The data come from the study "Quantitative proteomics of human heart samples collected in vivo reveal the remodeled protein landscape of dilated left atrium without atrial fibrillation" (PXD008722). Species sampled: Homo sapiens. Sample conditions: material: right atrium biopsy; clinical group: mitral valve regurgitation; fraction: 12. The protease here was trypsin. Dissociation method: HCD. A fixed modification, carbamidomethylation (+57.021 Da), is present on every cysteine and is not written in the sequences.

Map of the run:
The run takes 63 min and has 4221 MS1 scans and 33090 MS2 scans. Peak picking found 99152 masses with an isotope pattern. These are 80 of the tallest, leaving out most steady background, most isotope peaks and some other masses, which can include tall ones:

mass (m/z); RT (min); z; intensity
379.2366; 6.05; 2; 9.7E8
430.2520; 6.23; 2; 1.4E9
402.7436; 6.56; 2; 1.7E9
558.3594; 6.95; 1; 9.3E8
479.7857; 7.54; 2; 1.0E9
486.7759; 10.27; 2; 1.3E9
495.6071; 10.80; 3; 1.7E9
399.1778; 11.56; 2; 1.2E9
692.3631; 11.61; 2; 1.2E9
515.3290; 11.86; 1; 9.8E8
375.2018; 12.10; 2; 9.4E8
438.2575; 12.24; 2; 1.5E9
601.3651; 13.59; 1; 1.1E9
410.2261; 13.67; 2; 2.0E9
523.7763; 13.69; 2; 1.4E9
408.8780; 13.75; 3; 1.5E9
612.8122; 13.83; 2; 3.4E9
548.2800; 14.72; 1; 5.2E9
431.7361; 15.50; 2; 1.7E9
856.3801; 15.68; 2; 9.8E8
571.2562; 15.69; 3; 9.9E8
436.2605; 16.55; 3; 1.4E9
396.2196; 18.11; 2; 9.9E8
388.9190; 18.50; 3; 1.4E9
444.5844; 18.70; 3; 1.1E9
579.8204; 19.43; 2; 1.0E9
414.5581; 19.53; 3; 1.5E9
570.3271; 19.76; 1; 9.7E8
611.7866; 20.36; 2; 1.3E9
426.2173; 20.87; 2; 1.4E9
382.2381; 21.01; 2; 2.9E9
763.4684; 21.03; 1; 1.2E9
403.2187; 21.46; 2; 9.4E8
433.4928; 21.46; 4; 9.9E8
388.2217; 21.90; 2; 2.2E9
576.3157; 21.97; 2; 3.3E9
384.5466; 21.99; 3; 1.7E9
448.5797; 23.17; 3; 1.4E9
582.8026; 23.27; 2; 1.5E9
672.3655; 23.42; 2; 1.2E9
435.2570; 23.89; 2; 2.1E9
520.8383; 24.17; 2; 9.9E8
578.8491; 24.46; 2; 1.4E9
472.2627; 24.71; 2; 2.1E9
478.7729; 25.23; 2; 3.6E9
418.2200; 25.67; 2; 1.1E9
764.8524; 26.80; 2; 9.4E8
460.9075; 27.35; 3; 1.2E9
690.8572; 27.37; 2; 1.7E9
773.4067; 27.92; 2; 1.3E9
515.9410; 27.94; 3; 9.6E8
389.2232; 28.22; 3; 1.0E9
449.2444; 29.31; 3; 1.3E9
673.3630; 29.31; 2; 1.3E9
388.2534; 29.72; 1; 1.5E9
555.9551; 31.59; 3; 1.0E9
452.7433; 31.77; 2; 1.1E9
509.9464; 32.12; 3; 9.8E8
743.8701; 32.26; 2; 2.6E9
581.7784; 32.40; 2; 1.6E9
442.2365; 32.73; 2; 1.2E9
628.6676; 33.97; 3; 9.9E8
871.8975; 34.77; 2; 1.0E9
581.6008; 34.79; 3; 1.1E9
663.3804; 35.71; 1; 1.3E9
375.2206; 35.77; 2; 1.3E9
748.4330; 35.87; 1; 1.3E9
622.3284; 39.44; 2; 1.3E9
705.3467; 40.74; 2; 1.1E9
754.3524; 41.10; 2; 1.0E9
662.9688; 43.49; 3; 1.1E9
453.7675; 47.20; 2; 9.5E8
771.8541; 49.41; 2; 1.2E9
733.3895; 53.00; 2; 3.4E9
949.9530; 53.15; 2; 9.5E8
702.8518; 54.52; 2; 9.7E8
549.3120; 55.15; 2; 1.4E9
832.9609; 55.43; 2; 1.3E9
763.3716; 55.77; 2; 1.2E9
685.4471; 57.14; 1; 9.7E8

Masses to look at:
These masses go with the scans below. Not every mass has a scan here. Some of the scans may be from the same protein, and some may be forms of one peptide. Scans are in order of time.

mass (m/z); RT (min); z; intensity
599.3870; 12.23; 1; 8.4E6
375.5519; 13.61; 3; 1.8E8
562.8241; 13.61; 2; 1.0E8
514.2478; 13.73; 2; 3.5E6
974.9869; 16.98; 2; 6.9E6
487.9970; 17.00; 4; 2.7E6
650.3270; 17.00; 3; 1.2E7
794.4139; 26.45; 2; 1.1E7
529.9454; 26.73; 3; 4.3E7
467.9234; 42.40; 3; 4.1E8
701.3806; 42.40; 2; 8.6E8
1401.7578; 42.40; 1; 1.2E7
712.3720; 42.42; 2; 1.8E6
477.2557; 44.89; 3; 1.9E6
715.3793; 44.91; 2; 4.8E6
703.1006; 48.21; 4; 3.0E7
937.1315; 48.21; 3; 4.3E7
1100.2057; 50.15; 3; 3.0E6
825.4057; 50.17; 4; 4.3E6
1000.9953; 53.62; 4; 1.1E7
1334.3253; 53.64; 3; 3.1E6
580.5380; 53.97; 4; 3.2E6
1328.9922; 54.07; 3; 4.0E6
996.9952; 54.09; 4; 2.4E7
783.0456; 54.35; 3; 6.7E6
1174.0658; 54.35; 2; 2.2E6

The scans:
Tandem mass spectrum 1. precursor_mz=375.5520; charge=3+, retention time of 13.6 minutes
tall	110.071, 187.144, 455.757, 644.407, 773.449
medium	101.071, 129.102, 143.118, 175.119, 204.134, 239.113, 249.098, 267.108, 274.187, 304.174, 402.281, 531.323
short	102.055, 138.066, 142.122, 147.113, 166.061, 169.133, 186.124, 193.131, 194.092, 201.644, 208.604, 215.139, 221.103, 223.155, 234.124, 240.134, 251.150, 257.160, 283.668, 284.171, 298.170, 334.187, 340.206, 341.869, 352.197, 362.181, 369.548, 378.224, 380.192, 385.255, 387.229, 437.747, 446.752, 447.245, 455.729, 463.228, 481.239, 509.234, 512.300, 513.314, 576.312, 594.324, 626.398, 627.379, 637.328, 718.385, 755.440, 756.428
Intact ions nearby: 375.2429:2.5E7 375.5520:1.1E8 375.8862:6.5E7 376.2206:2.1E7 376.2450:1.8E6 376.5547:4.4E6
Potential peptides:
1) TIHELEKVR, probability 0.99
Protein: Myosin-7 (MYH7, P12883)
Fragment ions: E immonium 102.055; H immonium 110.071; y1 175.119; a2 187.144; y3-NH3 2+ 193.131; y3 2+ 201.644; b2 215.139; int. IH-CO 223.155; int. HE-CO 239.113; int. HE-H2O 249.098; int. IH 251.150; y2-NH3 257.160; int. HE 267.108; y2 274.187; y7 3+ 304.174; b3-H2O 334.187; y8 3+ 341.869; b3 352.197; int. IHE-H2O 362.181; prec-H2O 3+ 369.548; y6-H2O 2+ 378.224; int. IHE 380.192; y3-NH3 385.255; y6 2+ 387.229; y3 402.281; y7-H2O 2+ 446.752; y7-NH3 2+ 447.245; y7 2+ 455.757; b4-H2O 463.228; b4 481.239; int. HELE 509.234; y8 2+ 512.300; y4-H2O 513.314; y4 531.323; b5-H2O 576.312; b5 594.324; y5-H2O 626.398; y5-NH3 627.379; y5 644.407; y6-H2O 755.440; y6-NH3 756.428; y6 773.449

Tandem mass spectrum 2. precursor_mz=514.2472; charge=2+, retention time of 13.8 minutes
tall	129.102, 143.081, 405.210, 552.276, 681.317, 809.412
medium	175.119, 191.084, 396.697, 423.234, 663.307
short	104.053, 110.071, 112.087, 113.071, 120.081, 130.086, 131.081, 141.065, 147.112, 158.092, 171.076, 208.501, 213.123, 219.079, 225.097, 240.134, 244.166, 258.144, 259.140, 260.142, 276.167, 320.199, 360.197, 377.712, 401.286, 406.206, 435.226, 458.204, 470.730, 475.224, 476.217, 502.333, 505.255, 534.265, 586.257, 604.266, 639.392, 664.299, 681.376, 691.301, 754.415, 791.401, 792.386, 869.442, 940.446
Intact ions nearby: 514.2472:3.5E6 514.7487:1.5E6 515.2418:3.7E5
Potential peptides:
1) SMKEEFTR, probability 0.99
Protein: Myosin-7 (MYH7, P12883)
Fragment ions: M immonium 104.053; R-NH3 immonium 112.087; F immonium 120.081; y1-NH3 158.092; y1 175.119; a2 191.084; b2 219.079; int. KE-H2O 240.134; int. KE 258.144; y2-NH3 259.140; int. MK 260.142; y2 276.167; y6-NH3 2+ 396.697; y6 2+ 405.210; y3-NH3 406.206; y3 423.234; b4-H2O 458.204; y7 2+ 470.730; b4 476.217; y4-H2O 534.265; y4 552.276; y5-H2O 663.307; y5 681.317; y6-H2O 791.401; y6-NH3 792.386; y6 809.412; y7 940.446

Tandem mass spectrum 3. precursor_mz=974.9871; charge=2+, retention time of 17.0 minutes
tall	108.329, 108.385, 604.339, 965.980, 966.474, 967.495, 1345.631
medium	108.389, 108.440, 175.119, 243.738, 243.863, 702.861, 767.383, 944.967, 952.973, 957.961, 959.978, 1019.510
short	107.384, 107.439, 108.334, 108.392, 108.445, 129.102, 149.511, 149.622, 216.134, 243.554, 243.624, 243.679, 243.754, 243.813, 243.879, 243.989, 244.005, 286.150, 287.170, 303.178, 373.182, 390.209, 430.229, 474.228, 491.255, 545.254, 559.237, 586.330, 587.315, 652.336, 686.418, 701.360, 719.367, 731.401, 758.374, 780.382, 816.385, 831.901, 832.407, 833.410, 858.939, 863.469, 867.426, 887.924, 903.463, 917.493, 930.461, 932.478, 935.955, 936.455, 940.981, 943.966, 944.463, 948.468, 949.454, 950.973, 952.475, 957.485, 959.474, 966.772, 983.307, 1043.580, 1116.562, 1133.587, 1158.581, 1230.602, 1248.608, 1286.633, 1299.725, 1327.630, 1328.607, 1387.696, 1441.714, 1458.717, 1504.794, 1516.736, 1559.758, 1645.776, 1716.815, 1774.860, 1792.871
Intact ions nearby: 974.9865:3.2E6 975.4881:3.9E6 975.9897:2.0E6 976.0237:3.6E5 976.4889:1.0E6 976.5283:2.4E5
Potential peptides:
1) SKAEETQRSVNDLTSQR, probability 0.99
Protein: Myosin-7 (MYH7, P12883)
Fragment ions: y1 175.119; b2 216.134; y2-NH3 286.150; b3 287.170; y2 303.178; y3-NH3 373.182; y3 390.209; int. LTSQ 430.229; y4-NH3 474.228; y4 491.255; b5 545.254; y5-H2O 586.330; y5-NH3 587.315; y5 604.339; y11 2+ 652.336; y6-H2O 701.360; y12 2+ 702.861; y6 719.367; y13-H2O 2+ 758.374; y13 2+ 767.383; b14 2+ 780.382; y7-NH3 816.385; y14 2+ 831.901; y14 2+ iso1 832.407; y7 833.410; y15 2+ 867.426; b16 2+ 887.924; b8 930.461; y8 932.478; prec-H2O 2+ 965.980; prec-NH3 2+ 966.474; y9 1019.510; b10 1116.562; y10-NH3 1158.581; b11 1230.602; y11-NH3 1286.633; b12-H2O 1327.630; b12-NH3 1328.607; b12 1345.631; y12-NH3 1387.696; b13 1458.717; y13-NH3 1516.736; b14 1559.758; y14-NH3 1645.776; y15-NH3 1716.815; b16 1774.860

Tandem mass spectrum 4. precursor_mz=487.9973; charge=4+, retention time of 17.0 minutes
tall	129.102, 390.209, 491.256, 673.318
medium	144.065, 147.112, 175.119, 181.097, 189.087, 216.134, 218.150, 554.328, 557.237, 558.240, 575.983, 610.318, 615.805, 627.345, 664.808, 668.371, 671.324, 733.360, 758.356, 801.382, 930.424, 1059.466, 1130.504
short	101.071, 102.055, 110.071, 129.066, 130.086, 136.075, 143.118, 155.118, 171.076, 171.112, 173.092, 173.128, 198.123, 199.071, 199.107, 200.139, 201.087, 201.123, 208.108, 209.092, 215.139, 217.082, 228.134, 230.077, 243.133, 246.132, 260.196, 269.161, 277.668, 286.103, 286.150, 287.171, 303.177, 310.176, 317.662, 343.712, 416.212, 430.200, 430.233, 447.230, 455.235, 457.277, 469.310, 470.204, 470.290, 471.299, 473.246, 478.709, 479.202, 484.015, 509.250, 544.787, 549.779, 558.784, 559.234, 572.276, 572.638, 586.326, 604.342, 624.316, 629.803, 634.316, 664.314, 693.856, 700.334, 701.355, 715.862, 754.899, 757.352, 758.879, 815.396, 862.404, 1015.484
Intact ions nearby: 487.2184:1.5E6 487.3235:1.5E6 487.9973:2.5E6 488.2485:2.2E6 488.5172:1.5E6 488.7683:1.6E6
Same neutral mass as scan 3, at another charge and at about the same time. The peaks in common include scan 3's b2, b3, y1, y2, y3, y4 and y5.
Potential peptides:
1) SKAEETQRSVNDLTSQR, probability 0.99
Protein: Myosin-7 (MYH7, P12883)
Fragment ions: Q immonium 101.071; E immonium 102.055; y1 175.119; b2-H2O 198.123; b2-NH3 199.107; b2 216.134; y4 2+ 246.132; b3-H2O 269.161; y2-NH3 286.150; b3 287.171; y2 303.177; y3 390.209; b4 416.212; y4-H2O 473.246; y4 491.256; b9 2+ 509.250; b10-H2O 2+ 549.779; b10 2+ 558.784; y5-H2O 586.326; y5 604.342; b11 2+ 615.805; b12-H2O 2+ 664.314; b12-NH3 2+ 664.808; b12 2+ 673.318; y12-H2O 2+ 693.856; y6-H2O 701.355; y7-H2O 815.396

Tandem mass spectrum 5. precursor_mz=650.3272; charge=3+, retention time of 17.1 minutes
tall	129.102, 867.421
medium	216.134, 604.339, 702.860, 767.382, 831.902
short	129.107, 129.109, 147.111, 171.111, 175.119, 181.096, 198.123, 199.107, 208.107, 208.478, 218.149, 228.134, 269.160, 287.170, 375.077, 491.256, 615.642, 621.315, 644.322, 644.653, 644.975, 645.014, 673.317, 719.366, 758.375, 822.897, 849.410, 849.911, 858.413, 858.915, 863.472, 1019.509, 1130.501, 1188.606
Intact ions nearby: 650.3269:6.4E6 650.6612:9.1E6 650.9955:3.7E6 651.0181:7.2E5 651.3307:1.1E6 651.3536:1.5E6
The same neutral mass as scan 3, in a different charge state and at about the same time. Shared peaks include that scan's y4, y5, y6, y9, y12 2+, y13 2+, y14 2+ and y15 2+.
Potential peptides:
1) SKAEETQRSVNDLTSQR, probability 0.99
Protein: Myosin-7 (MYH7, P12883)
Fragment ions: y1 175.119; b2-H2O 198.123; b2-NH3 199.107; b2 216.134; b3-H2O 269.160; b3 287.170; y4 491.256; y5 604.339; y16 3+ 621.315; prec-H2O 3+ 644.322; prec-NH3 3+ 644.653; b12 2+ 673.317; y12 2+ 702.860; y6 719.366; y13-H2O 2+ 758.375; y13 2+ 767.382; y14-H2O 2+ 822.897; y14 2+ 831.902; y15-H2O 2+ 858.413; y15-NH3 2+ 858.915; y15 2+ 867.421; y9 1019.509

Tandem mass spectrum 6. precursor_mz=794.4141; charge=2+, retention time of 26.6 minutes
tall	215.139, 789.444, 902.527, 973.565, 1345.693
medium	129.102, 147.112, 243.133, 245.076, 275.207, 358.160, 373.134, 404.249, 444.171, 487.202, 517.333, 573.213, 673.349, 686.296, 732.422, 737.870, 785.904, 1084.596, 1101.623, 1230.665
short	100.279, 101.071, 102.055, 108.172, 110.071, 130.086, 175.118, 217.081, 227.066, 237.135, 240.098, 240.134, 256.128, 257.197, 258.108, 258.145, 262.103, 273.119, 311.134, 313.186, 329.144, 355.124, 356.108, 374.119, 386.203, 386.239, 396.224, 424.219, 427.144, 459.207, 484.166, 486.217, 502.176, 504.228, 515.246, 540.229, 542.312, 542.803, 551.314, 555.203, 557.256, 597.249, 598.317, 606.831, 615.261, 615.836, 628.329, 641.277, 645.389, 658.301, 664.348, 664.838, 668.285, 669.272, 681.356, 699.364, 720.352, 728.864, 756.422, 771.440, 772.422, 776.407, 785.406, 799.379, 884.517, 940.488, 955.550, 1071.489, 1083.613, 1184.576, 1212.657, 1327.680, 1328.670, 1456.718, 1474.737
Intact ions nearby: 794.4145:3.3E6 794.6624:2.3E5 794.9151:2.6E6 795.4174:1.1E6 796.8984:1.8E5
Potential peptides:
1) IEDEQALGSQLQ[+0.9840]KK, probability 0.99
Protein: Myosin-7 (MYH7, P12883)
Fragment ions: Q immonium 101.071; E immonium 102.055; y1-H2O 129.102; y1-NH3 130.086; y1 147.112; a2 215.139; int. ED-CO 217.081; int. ED-H2O 227.066; int. EQ-H2O 240.098; b2 243.133; int. ED 245.076; y2-H2O 257.197; int. EQ 258.108; int. Q[+0.9840]K 258.145; int. GSQ 273.119; y2 275.207; int. EQA-H2O 311.134; int. QAL 313.186; int. EQA 329.144; int. DEQ-H2O 355.124; int. EDE-H2O 356.108; b3 358.160; int. DEQ 373.134; int. EDE 374.119; int. LGSQ 386.203; y3-H2O 386.239; y3 404.249; int. DEQA 444.171; a4 459.207; b4 487.202; int. EDEQ 502.176; y4 517.333; y10-H2O 2+ 542.312; y10-NH3 2+ 542.803; y10 2+ 551.314; b5-H2O 597.249; y11-H2O 2+ 606.831; b5 615.261; y11 2+ 615.836; y5 645.389; a6 658.301; y12-H2O 2+ 664.348; y12-NH3 2+ 664.838; b6-H2O 668.285; b6-NH3 669.272; y12 2+ 673.349; b6 686.296; y13-H2O 2+ 728.864; y6 732.422; y13 2+ 737.870; y7-H2O 771.440; y7-NH3 772.422; prec-H2O 2+ 785.406; prec-NH3 2+ 785.904; y7 789.444; b7 799.379; y8-H2O 884.517; y8 902.527; y9-H2O 955.550; y9 973.565; b10 1071.489; y10-H2O 1083.613; y10-NH3 1084.596; y10 1101.623; b11 1184.576; y11-H2O 1212.657; y11 1230.665; y12-H2O 1327.680; y12-NH3 1328.670; y12 1345.693; y13-H2O 1456.718; y13 1474.737

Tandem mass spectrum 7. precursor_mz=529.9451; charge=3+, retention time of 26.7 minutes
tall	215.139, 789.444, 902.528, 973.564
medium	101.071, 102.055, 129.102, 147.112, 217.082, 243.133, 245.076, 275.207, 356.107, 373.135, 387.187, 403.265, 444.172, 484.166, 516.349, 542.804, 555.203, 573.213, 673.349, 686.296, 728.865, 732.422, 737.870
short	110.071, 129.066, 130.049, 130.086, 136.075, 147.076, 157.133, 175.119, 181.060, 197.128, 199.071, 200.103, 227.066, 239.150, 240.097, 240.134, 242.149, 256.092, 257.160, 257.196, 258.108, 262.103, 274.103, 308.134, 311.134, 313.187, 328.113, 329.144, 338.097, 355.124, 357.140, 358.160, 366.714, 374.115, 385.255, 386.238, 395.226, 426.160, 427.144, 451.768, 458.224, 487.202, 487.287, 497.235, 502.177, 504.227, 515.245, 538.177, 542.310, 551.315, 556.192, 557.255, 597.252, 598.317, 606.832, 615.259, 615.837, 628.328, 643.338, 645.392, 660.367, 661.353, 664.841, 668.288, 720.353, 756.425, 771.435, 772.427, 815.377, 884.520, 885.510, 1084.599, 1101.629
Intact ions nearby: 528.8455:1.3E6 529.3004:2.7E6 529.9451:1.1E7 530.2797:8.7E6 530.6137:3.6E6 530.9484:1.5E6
Same neutral mass as scan 6, at another charge and at about the same time. A modification may sit on another residue here, which would move the fragments between the two sites. Shared peaks include scan 6's y7, y8, y9, y10, y10 2+, y11 2+, y12 2+ and y13 2+.
Potential peptides:
1) IEDEQALGSQ[+0.9840]LQKK, probability 0.99
Protein: Myosin-7 (MYH7, P12883)
Fragment ions: Q immonium 101.071; E immonium 102.055; y1-H2O 129.102; y1-NH3 130.086; y1 147.112; int. SQ[+0.9840]-H2O 199.071; int. QA 200.103; a2 215.139; int. SQ[+0.9840] 217.082; int. ED-H2O 227.066; int. EQ-H2O 240.097; int. LQ 242.149; b2 243.133; int. ED 245.076; int. GSQ[+0.9840]-H2O 256.092; int. QK 257.160; y2-H2O 257.196; int. EQ 258.108; int. GSQ[+0.9840] 274.103; y2 275.207; int. EQA-H2O 311.134; int. QAL 313.187; int. EQA 329.144; int. DEQ-H2O 355.124; int. EDE-H2O 356.107; b3 358.160; y6 2+ 366.714; int. DEQ 373.135; int. EDE 374.115; y3-H2O 385.255; y3-NH3 386.238; int. LGSQ[+0.9840] 387.187; y7 2+ 395.226; y3 403.265; int. DEQA 444.172; y8 2+ 451.768; int. SQ[+0.9840]LQ 458.224; b4 487.202; y9 2+ 487.287; int. EDEQ 502.177; y4 516.349; y10-H2O 2+ 542.310; y10-NH3 2+ 542.804; y10 2+ 551.315; b5-H2O 597.252; y11-H2O 2+ 606.832; b5 615.259; y11 2+ 615.837; y5 645.392; y12-NH3 2+ 664.841; b6-H2O 668.288; y12 2+ 673.349; b6 686.296; y13-H2O 2+ 728.865; y6 732.422; y13 2+ 737.870; y7-H2O 771.435; y7 789.444; y8-H2O 884.520; y8-NH3 885.510; y8 902.528; y9 973.564; y10-NH3 1084.599; y10 1101.629

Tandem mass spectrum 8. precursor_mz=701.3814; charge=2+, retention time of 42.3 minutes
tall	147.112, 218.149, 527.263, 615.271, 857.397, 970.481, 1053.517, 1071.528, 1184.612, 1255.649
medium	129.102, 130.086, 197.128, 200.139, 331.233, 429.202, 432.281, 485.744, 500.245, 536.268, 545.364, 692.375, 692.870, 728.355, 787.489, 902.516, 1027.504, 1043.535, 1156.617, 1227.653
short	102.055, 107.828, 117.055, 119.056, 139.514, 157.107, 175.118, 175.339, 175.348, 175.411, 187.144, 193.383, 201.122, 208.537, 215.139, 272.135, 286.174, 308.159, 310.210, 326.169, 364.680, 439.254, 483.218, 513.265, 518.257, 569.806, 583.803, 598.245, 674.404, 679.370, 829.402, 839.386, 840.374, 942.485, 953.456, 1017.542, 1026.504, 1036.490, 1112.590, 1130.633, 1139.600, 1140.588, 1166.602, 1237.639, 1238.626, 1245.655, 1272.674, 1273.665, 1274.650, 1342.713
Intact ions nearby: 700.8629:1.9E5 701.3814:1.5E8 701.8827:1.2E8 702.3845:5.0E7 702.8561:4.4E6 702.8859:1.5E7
Potential peptides:
1) RDIDDLELTLAK, probability 0.99
Protein: Myosin-7 (MYH7, P12883)
Fragment ions: E immonium 102.055; y1-H2O 129.102; y1-NH3 130.086; y1 147.112; int. LT-CO 187.144; int. LT-H2O 197.128; y2-H2O 200.139; y2-NH3 201.122; int. LT 215.139; y2 218.149; b2 272.135; int. TLA 286.174; y3 331.233; b6 2+ 364.680; b7 2+ 429.202; y4 432.281; b4-NH3 483.218; b8 2+ 485.744; b4 500.245; b9-H2O 2+ 527.263; b9 2+ 536.268; y5 545.364; b10-H2O 2+ 583.803; b5-NH3 598.245; b5 615.271; y6 674.404; prec-H2O 2+ 692.375; prec-NH3 2+ 692.870; b6 728.355; y7 787.489; a7 829.402; b7-H2O 839.386; b7-NH3 840.374; b7 857.397; y8 902.516; a8 942.485; b8-NH3 953.456; b8 970.481; y9 1017.542; a9 1043.535; b9-H2O 1053.517; b9 1071.528; y10 1130.633; a10 1156.617; b10-H2O 1166.602; b10 1184.612; y11-H2O 1227.653; b11-H2O 1237.639; b11-NH3 1238.626; y11 1245.655; b11 1255.649

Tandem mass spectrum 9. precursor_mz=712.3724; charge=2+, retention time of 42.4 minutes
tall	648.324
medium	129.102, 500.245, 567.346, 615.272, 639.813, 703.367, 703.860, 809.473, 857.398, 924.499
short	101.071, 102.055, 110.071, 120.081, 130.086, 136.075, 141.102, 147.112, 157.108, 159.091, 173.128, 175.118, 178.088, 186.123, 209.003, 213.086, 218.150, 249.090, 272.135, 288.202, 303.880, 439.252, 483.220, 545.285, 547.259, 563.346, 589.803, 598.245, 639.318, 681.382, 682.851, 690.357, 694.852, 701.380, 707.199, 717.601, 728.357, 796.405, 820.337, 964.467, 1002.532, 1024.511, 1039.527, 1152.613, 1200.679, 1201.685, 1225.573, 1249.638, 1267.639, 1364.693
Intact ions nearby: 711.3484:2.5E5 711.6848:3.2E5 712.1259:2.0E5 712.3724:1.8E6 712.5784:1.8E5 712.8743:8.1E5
Potential peptides: unidentified

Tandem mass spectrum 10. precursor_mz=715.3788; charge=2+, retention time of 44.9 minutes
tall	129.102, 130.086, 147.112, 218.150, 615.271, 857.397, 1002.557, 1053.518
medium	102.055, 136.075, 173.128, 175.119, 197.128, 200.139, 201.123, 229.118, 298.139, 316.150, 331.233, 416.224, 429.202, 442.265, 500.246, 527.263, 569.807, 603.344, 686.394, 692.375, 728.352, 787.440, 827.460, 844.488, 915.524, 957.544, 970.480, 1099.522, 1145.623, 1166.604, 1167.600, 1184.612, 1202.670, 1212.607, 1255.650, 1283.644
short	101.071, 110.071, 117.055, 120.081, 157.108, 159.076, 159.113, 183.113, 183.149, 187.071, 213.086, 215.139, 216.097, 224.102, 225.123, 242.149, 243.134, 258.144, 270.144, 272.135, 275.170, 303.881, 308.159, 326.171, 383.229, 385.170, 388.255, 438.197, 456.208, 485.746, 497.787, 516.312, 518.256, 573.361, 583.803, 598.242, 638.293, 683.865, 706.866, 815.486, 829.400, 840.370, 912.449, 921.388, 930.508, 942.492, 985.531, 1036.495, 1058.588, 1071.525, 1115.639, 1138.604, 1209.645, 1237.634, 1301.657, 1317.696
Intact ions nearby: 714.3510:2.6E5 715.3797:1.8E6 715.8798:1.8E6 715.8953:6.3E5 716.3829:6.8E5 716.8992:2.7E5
Against scan 8, this peptide measures about 27.99 Da heavier. Recurring here: scan 8's b6, b7, b7 2+, b8, b8 2+, y1, y2 and y3. Shifted by that mass: that scan's b9 to 1099.522, b10 to 1212.607, b11 to 1283.644, y5 to 573.361, y7 to 815.486.
Potential peptides:
1) RDIDDLELT[+27.9949]LAK, probability 0.90
Protein: Myosin-7 (MYH7, P12883)
Fragment ions: E immonium 102.055; y1-H2O 129.102; y1-NH3 130.086; y1 147.112; y2-H2O 200.139; y2-NH3 201.123; int. LE-CO 215.139; y2 218.150; int. LE-H2O 225.123; int. DI 229.118; int. LE 243.134; b2 272.135; y3 331.233; b7 2+ 429.202; y4-H2O 442.265; b8 2+ 485.746; b4 500.246; y5 573.361; b5-NH3 598.242; b5 615.271; prec-NH3 2+ 706.866; b6 728.352; y7 815.486; a7 829.400; b7-NH3 840.370; b7 857.397; y8 930.508; a8 942.492; b8 970.480; a9 1071.525; b9 1099.522; a10 1184.612; b10 1212.607; y11-H2O 1255.650; b11 1283.644

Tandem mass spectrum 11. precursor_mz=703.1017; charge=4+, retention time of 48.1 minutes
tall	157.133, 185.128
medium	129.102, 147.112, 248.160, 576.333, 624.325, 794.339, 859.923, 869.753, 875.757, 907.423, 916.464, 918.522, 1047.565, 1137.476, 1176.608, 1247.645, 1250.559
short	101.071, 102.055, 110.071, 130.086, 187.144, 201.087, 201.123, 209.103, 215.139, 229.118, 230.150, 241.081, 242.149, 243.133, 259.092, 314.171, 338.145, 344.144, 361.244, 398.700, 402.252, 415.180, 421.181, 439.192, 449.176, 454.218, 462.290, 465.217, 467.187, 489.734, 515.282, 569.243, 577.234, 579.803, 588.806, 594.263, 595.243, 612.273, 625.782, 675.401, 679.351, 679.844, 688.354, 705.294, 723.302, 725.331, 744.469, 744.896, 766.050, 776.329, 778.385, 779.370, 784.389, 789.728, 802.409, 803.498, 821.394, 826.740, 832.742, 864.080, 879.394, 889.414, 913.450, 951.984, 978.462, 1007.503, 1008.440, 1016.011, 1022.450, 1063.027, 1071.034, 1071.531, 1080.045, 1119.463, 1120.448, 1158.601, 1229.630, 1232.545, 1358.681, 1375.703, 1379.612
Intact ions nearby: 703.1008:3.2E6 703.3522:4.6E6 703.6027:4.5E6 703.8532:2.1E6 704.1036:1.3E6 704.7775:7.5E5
Potential peptides:
1) ALQ[+0.9840]EAHQQALDDLQAEEDKVNTLTK, probability 0.95
Protein: Myosin-7 (MYH7, P12883)
Fragment ions: Q immonium 101.071; E immonium 102.055; H immonium 110.071; y1-H2O 129.102; y1-NH3 130.086; y1 147.112; a2 157.133; b2 185.128; int. TL-CO 187.144; int. EA 201.087; int. LD-CO 201.123; int. AH 209.103; int. TL 215.139; int. LD 229.118; y2-H2O 230.150; int. Q[+0.9840]E-H2O 241.081; int. LQ 242.149; int. LQ[+0.9840] 243.133; y2 248.160; int. Q[+0.9840]E 259.092; b3 314.171; int. EAH 338.145; int. LDD 344.144; y3 361.244; y7 2+ 402.252; int. ALDD 415.180; b8 2+ 454.218; y4 462.290; int. AHQQ 465.217; int. Q[+0.9840]EAH 467.187; b9 2+ 489.734; y9-H2O 2+ 515.282; y5 576.333; y10-H2O 2+ 579.803; y10 2+ 588.806; y11 2+ 624.325; y6 675.401; y12-H2O 2+ 679.351; y12-NH3 2+ 679.844; y12 2+ 688.354; y13 2+ 744.896; y20 3+ 766.050; b7 779.370; y21 3+ 789.728; y14 2+ 802.409; y7 803.498; y22 3+ 832.742; y15 2+ 859.923; y23 3+ 875.757; b8-H2O 889.414; b8 907.423; y24 3+ 913.450; y16 2+ 916.464; y8 918.522; y17 2+ 951.984; b9 978.462; y18-NH3 2+ 1007.503; y18 2+ 1016.011; y9 1047.565; y19-H2O 2+ 1071.034; y19-NH3 2+ 1071.531; y19 2+ 1080.045; y10-H2O 1158.601; y10 1176.608; y11-H2O 1229.630; y11 1247.645; y12-NH3 1358.681; y12 1375.703

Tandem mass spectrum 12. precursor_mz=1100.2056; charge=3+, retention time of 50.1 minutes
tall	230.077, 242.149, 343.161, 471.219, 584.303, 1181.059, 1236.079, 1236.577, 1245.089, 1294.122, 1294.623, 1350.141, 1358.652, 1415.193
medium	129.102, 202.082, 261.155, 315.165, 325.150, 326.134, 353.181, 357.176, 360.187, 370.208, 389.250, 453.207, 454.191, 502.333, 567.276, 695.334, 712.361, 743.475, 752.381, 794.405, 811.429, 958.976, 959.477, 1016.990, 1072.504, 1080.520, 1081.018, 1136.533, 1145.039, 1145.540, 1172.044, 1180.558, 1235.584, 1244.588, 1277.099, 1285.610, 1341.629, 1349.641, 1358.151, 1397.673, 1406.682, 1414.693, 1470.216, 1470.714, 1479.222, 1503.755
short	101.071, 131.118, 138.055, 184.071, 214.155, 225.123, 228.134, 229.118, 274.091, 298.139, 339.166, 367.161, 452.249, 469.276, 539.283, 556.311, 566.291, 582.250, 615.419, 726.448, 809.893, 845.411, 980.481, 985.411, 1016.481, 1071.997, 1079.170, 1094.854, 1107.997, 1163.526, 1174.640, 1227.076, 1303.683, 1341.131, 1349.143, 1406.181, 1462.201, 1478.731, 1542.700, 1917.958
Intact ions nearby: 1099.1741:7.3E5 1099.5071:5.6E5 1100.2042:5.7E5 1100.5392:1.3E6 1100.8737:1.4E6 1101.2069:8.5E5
Potential peptides:
1) NDLQLQVQAEQDNLADAEERCDQLIKNK, probability 0.99
Protein: Myosin-7 (MYH7, P12883)
Fragment ions: Q immonium 101.071; y1-H2O 129.102; a2 202.082; int. LQ-CO 214.155; int. QV 228.134; int. DL 229.118; b2 230.077; int. LQ 242.149; y2 261.155; a3 315.165; b3-H2O 325.150; b3-NH3 326.134; b3 343.161; int. DLQ 357.176; int. QLQ 370.208; y3 389.250; b4-H2O 453.207; b4-NH3 454.191; int. QLQV 469.276; b4 471.219; y4 502.333; a5 556.311; b5-H2O 566.291; b5-NH3 567.276; b5 584.303; y5 615.419; b6-NH3 695.334; b6 712.361; y6-NH3 726.448; y6 743.475; y12 2+ 752.381; b7-NH3 794.405; y13 2+ 809.893; b7 811.429; y14 2+ 845.411; y16 2+ 958.976; y16 2+ iso1 959.477; y17 2+ 1016.481; y17 2+ iso1 1016.990; y18-NH3 2+ 1071.997; y18-NH3 2+ iso1 1072.504; y18 2+ 1080.520; y18 2+ iso1 1081.018; y19-NH3 2+ 1136.533; y19 2+ 1145.039; y19 2+ iso1 1145.540; y20-NH3 2+ 1172.044; y9 1174.640; y20 2+ 1180.558; y20 2+ iso1 1181.059; y21-H2O 2+ 1235.584; y21-NH3 2+ 1236.079; y21-NH3 2+ iso1 1236.577; y21 2+ 1244.588; y21 2+ iso1 1245.089; y22-NH3 2+ 1285.610; y22 2+ 1294.122; y22 2+ iso1 1294.623; y10 1303.683; y23-H2O 2+ 1349.143; y23-NH3 2+ 1349.641; y23-NH3 2+ iso1 1350.141; y23 2+ 1358.151; y23 2+ iso1 1358.652; y24-NH3 2+ 1406.181; y24-NH3 2+ iso1 1406.682; y24 2+ 1414.693; y25-NH3 2+ 1470.216; y25-NH3 2+ iso1 1470.714; y25 2+ 1478.731; y12 1503.755

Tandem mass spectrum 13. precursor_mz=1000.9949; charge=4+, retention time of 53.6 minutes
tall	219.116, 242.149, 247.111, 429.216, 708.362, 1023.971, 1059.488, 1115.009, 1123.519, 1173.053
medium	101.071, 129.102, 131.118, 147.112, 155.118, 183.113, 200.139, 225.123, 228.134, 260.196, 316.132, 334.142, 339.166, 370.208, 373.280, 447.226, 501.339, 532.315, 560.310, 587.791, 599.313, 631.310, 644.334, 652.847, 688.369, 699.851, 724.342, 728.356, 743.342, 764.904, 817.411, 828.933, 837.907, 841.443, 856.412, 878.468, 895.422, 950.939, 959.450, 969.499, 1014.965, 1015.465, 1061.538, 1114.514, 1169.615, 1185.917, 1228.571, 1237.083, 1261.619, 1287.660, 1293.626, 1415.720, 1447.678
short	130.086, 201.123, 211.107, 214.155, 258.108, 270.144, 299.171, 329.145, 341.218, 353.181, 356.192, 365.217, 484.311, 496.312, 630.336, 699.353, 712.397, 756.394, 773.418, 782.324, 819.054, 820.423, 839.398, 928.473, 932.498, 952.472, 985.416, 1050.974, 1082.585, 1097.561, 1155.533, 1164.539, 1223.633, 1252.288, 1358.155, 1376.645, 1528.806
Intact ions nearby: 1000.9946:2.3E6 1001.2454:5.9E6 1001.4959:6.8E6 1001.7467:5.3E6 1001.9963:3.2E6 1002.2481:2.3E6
Potential peptides:
1) M[+15.9949]VSLLQEKNDLQLQVQAEQDNLADAEERCDQLIK, probability 0.99
Protein: Myosin-7 (MYH7, P12883)
Fragment ions: Q immonium 101.071; y1-H2O 129.102; y1-NH3 130.086; y1 147.112; b2-CH4SO 183.113; int. QV-CO 200.139; int. SL 201.123; int. LQ-CO 214.155; a2 219.116; int. QV 228.134; int. LQ 242.149; b2 247.111; int. QE 258.108; y2 260.196; b3-CH4SO 270.144; int. VQA 299.171; b3-H2O 316.132; int. QAE 329.145; b3 334.142; int. LQV 341.218; int. QVQ 356.192; int. QLQ 370.208; y3 373.280; b4-H2O 429.216; b4 447.226; y4-NH3 484.311; b5-CH4SO 496.312; y4 501.339; a5 532.315; b5 560.310; b10 2+ 587.791; y10 2+ 631.310; b11 2+ 644.334; b6 688.369; b12-H2O 2+ 699.353; b12-NH3 2+ 699.851; b12 2+ 708.362; y12 2+ 724.342; b13-NH3 2+ 756.394; b13 2+ 764.904; b7 817.411; b14-NH3 2+ 820.423; b14 2+ 828.933; y14 2+ 837.907; b15 2+ 878.468; y15 2+ 895.422; b8-NH3 928.473; y7 932.498; y16-NH3 2+ 950.939; y16 2+ 959.450; b17-NH3 2+ 969.499; y17-H2O 2+ 1014.965; y17-NH3 2+ 1015.465; y17 2+ 1023.971; y18-NH3 2+ 1050.974; y18 2+ 1059.488; y8 1061.538; b19-H2O 2+ 1097.561; y19-H2O 2+ 1114.514; y19-NH3 2+ 1115.009; y19 2+ 1123.519; y20-NH3 2+ 1164.539; y20 2+ 1173.053; y21-NH3 2+ 1228.571; y21 2+ 1237.083; y32 3+ 1252.288; y10 1261.619; b11 1287.660; y22 2+ 1293.626; y11 1376.645; b12 1415.720; y12 1447.678; b13 1528.806

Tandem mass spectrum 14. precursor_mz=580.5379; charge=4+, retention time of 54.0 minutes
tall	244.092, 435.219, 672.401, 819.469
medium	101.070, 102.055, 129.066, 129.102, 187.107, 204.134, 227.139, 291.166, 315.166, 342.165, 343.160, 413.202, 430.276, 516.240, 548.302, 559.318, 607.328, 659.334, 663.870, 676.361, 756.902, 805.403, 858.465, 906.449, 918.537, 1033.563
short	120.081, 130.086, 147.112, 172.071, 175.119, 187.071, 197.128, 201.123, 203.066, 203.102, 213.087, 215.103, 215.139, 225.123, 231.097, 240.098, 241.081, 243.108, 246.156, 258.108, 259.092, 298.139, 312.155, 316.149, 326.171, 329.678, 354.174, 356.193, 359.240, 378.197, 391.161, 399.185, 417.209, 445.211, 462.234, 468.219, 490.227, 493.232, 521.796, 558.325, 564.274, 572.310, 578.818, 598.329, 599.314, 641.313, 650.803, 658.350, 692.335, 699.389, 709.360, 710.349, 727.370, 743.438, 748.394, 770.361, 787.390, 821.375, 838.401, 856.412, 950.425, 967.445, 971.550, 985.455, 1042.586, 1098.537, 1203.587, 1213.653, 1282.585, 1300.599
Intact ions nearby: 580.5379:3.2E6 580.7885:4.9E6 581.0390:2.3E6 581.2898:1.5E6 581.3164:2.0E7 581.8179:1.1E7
Potential peptides:
1) ENKNLQEEISDLTEQLGSSGK, probability 0.99
Protein: Myosin-7 (MYH7, P12883)
Fragment ions: Q immonium 101.070; a1 102.055; y1-H2O 129.102; y1-NH3 130.086; y1 147.112; y2-NH3 187.107; y2 204.134; b2 244.092; y3 291.166; int. ISD-H2O 298.139; int. ISD 316.149; y7-H2O 2+ 329.678; b3-H2O 354.174; int. NLQ 356.193; y4 378.197; y5-H2O 417.209; y5 435.219; y9-NH3 2+ 445.211; b4-H2O 468.219; b8 2+ 493.232; y6 548.302; b5 599.314; b11 2+ 650.803; y7-H2O 658.350; y7-NH3 659.334; y7 676.361; b6-H2O 709.360; b6-NH3 710.349; b6 727.370; y8-H2O 787.390; y8 805.403; b7-H2O 838.401; b7 856.412; y9 906.449; b8-H2O 967.445; b8 985.455; b9 1098.537; y12-H2O 1203.587; b11-H2O 1282.585; b11 1300.599
Likely interfering peptide: GADVFLEALAR [z=2] - b2 129.066; y1 175.119; y2 246.156; b4 343.160; y3 359.240; y4 430.276; b5 490.227; y5 559.318; y6 672.401; y7 819.469; y8 918.537; y9 1033.563

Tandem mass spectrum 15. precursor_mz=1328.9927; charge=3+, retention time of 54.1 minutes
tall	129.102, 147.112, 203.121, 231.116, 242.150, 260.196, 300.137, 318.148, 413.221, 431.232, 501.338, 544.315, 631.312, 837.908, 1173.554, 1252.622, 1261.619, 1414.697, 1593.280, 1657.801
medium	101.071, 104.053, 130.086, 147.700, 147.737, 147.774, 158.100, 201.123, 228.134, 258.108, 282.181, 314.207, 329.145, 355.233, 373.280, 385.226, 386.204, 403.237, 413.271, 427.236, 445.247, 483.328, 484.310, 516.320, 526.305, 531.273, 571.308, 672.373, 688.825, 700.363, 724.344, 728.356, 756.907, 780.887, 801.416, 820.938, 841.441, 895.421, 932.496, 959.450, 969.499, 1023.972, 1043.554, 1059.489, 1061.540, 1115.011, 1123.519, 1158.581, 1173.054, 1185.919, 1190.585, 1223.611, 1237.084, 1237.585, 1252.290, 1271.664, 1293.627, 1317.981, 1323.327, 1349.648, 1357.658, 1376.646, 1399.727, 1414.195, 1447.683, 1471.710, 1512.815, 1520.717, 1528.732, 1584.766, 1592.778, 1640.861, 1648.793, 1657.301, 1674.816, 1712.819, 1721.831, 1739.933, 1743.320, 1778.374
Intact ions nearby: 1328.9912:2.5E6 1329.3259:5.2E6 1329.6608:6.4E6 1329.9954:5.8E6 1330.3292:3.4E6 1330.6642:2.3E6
Compared with scan 13, the neutral mass is about 15.99 Da lighter. Shared peaks include scan 13's y16 2+, y17 2+, y18 2+, y19 2+, y20 2+, y21 2+, y22 2+ and y32 3+. Moved by the same mass: scan 13's b2 to 231.116, b3 to 318.148, b4 to 431.232, b5 to 544.315, b6 to 672.373.
Potential peptides:
1) MVSLLQEKNDLQLQVQAEQDNLADAEERCDQLIK, probability 0.99
Protein: Myosin-7 (MYH7, P12883)
Fragment ions: Q immonium 101.071; M immonium 104.053; y1-H2O 129.102; y1-NH3 130.086; y1 147.112; int. SL 201.123; a2 203.121; int. QV 228.134; b2 231.116; int. LQ 242.150; int. QE 258.108; y2 260.196; b3-H2O 300.137; int. SLL 314.207; b3 318.148; int. QAE 329.145; int. LLQ 355.233; y3 373.280; int. QEK 386.204; a4 403.237; b4-H2O 413.221; b4 431.232; y4-H2O 483.328; y4-NH3 484.310; y4 501.338; a5 516.320; b5-H2O 526.305; y8 2+ 531.273; b5 544.315; y10 2+ 631.312; b6 672.373; y11 2+ 688.825; b12 2+ 700.363; y12 2+ 724.344; b13 2+ 756.907; y13 2+ 780.887; b7 801.416; b14 2+ 820.938; y14 2+ 837.908; y15 2+ 895.421; y7 932.496; y16 2+ 959.450; y17 2+ 1023.972; b9 1043.554; y18 2+ 1059.489; y8 1061.540; y19-NH3 2+ 1115.011; y19 2+ 1123.519; b10 1158.581; y20 2+ 1173.054; y9-NH3 1173.554; y9 1190.585; y21 2+ 1237.084; y21 2+ iso1 1237.585; y32 3+ 1252.290; y10 1261.619; b11 1271.664; y22 2+ 1293.627; prec-NH3 3+ 1323.327; y23 2+ 1357.658; y11 1376.646; b12 1399.727; y24 2+ 1414.195; y24 2+ iso1 1414.697; y12 1447.683; y25 2+ 1471.710; b13 1512.815; y26 2+ 1528.732; y27 2+ 1592.778; y27 2+ iso1 1593.280; b14 1640.861; y28-NH3 2+ 1648.793; y28 2+ 1657.301; y28 2+ iso1 1657.801; y14 1674.816; y29-NH3 2+ 1712.819; b15 1739.933

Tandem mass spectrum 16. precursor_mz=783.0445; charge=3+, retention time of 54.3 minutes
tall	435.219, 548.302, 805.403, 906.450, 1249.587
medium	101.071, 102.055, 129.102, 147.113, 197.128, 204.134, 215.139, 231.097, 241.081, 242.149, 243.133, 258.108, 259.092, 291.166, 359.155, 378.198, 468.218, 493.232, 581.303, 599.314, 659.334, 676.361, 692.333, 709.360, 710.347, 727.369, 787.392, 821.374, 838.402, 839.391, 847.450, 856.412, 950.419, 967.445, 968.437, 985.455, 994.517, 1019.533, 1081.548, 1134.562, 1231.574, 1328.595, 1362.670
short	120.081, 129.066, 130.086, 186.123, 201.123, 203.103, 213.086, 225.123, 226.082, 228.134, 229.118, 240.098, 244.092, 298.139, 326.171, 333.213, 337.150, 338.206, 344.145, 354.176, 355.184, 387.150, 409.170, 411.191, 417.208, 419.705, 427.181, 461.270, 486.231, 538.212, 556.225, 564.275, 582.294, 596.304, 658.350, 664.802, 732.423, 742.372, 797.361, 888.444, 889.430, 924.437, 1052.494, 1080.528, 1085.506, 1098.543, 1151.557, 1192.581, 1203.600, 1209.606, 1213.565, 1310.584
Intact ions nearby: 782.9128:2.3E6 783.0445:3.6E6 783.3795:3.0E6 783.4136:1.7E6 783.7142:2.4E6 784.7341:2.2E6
Against scan 14, the neutral mass is about 27.99 Da heavier. The peaks in common include that scan's y2, y3, y4, y5, y6, y7, y8 and y9. Shifted by that mass, divided by the ion's charge: that scan's b11 to 1328.595, b11 2+ to 664.802.
Potential peptides:
1) ENKNLQEEIS[+27.9949]DLTEQLGSSGK, probability 0.90
Protein: Myosin-7 (MYH7, P12883)
Fragment ions: Q immonium 101.071; a1 102.055; y1-H2O 129.102; y1-NH3 130.086; y1 147.113; y2-H2O 186.123; int. LT-H2O 197.128; int. IS[+27.9949]-CO 201.123; int. TE-CO 203.103; y2 204.134; int. TE-H2O 213.086; int. LT 215.139; int. EI-H2O 225.123; b2-H2O 226.082; int. NL 228.134; int. IS[+27.9949] 229.118; int. TE 231.097; int. QE-H2O 240.098; int. EE-H2O 241.081; int. LQ 242.149; int. EI 243.133; b2 244.092; int. QE 258.108; int. EE 259.092; y3 291.166; int. IS[+27.9949]D 344.145; b3-H2O 354.176; b6-H2O 2+ 355.184; int. TEQ 359.155; y4 378.198; int. QEE 387.150; y5-H2O 417.208; b7-H2O 2+ 419.705; y5 435.219; b4-H2O 468.218; b4 486.231; b8 2+ 493.232; y6 548.302; b5-H2O 581.303; b5 599.314; y7-H2O 658.350; y7-NH3 659.334; b11 2+ 664.802; y7 676.361; b6-H2O 709.360; b6-NH3 710.347; b6 727.369; y8-H2O 787.392; y8 805.403; b7-H2O 838.402; b7-NH3 839.391; b7 856.412; y9-H2O 888.444; y9-NH3 889.430; y9 906.450; b8-H2O 967.445; b8-NH3 968.437; b8 985.455; y10 1019.533; b9-H2O 1080.528; b9 1098.543; y11 1134.562; b10 1213.565; y12-H2O 1231.574; y12 1249.587; b11-H2O 1310.584; b11 1328.595; y13 1362.670

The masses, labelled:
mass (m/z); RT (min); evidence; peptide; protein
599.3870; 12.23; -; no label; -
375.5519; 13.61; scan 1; TIHELEKVR; MYH7
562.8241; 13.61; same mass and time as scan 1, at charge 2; TIHELEKVR; MYH7
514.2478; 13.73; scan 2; SMKEEFTR; MYH7
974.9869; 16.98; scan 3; SKAEETQRSVNDLTSQR; MYH7
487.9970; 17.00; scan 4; SKAEETQRSVNDLTSQR; MYH7
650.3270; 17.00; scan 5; SKAEETQRSVNDLTSQR; MYH7
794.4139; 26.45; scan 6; IEDEQALGSQLQ[+0.9840]KK; MYH7
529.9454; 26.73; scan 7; IEDEQALGSQ[+0.9840]LQKK; MYH7
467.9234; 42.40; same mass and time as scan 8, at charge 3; RDIDDLELTLAK; MYH7
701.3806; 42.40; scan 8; RDIDDLELTLAK; MYH7
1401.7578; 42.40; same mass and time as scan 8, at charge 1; RDIDDLELTLAK; MYH7
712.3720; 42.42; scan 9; no label; -
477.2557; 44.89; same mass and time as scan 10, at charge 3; RDIDDLELT[+27.9949]LAK; MYH7
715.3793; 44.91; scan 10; RDIDDLELT[+27.9949]LAK; MYH7
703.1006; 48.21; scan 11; ALQ[+0.9840]EAHQQALDDLQAEEDKVNTLTK; MYH7
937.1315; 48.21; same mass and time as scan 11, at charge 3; ALQ[+0.9840]EAHQQALDDLQAEEDKVNTLTK; MYH7
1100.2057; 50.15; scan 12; NDLQLQVQAEQDNLADAEERCDQLIKNK; MYH7
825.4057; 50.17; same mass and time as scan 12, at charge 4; NDLQLQVQAEQDNLADAEERCDQLIKNK; MYH7
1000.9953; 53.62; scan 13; M[+15.9949]VSLLQEKNDLQLQVQAEQDNLADAEERCDQLIK; MYH7
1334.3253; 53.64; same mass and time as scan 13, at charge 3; M[+15.9949]VSLLQEKNDLQLQVQAEQDNLADAEERCDQLIK; MYH7
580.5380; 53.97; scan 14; ENKNLQEEISDLTEQLGSSGK; MYH7
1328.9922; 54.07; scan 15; MVSLLQEKNDLQLQVQAEQDNLADAEERCDQLIK; MYH7
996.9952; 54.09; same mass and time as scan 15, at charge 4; MVSLLQEKNDLQLQVQAEQDNLADAEERCDQLIK; MYH7
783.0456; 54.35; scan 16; ENKNLQEEIS[+27.9949]DLTEQLGSSGK; MYH7
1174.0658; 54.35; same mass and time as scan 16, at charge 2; ENKNLQEEIS[+27.9949]DLTEQLGSSGK; MYH7

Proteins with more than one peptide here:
- Scans 1, 2, 3, 4, 5, 6, 7, 8, 10, 11, 12, 13, 14, 15 and 16: 9 peptides of Myosin-7 (MYH7, P12883). These scans cover residues 851-858, 877-912, 952-963, 998-1022, 1094-1107, 1261-1277 and 1501-1530 of its 1935 residues.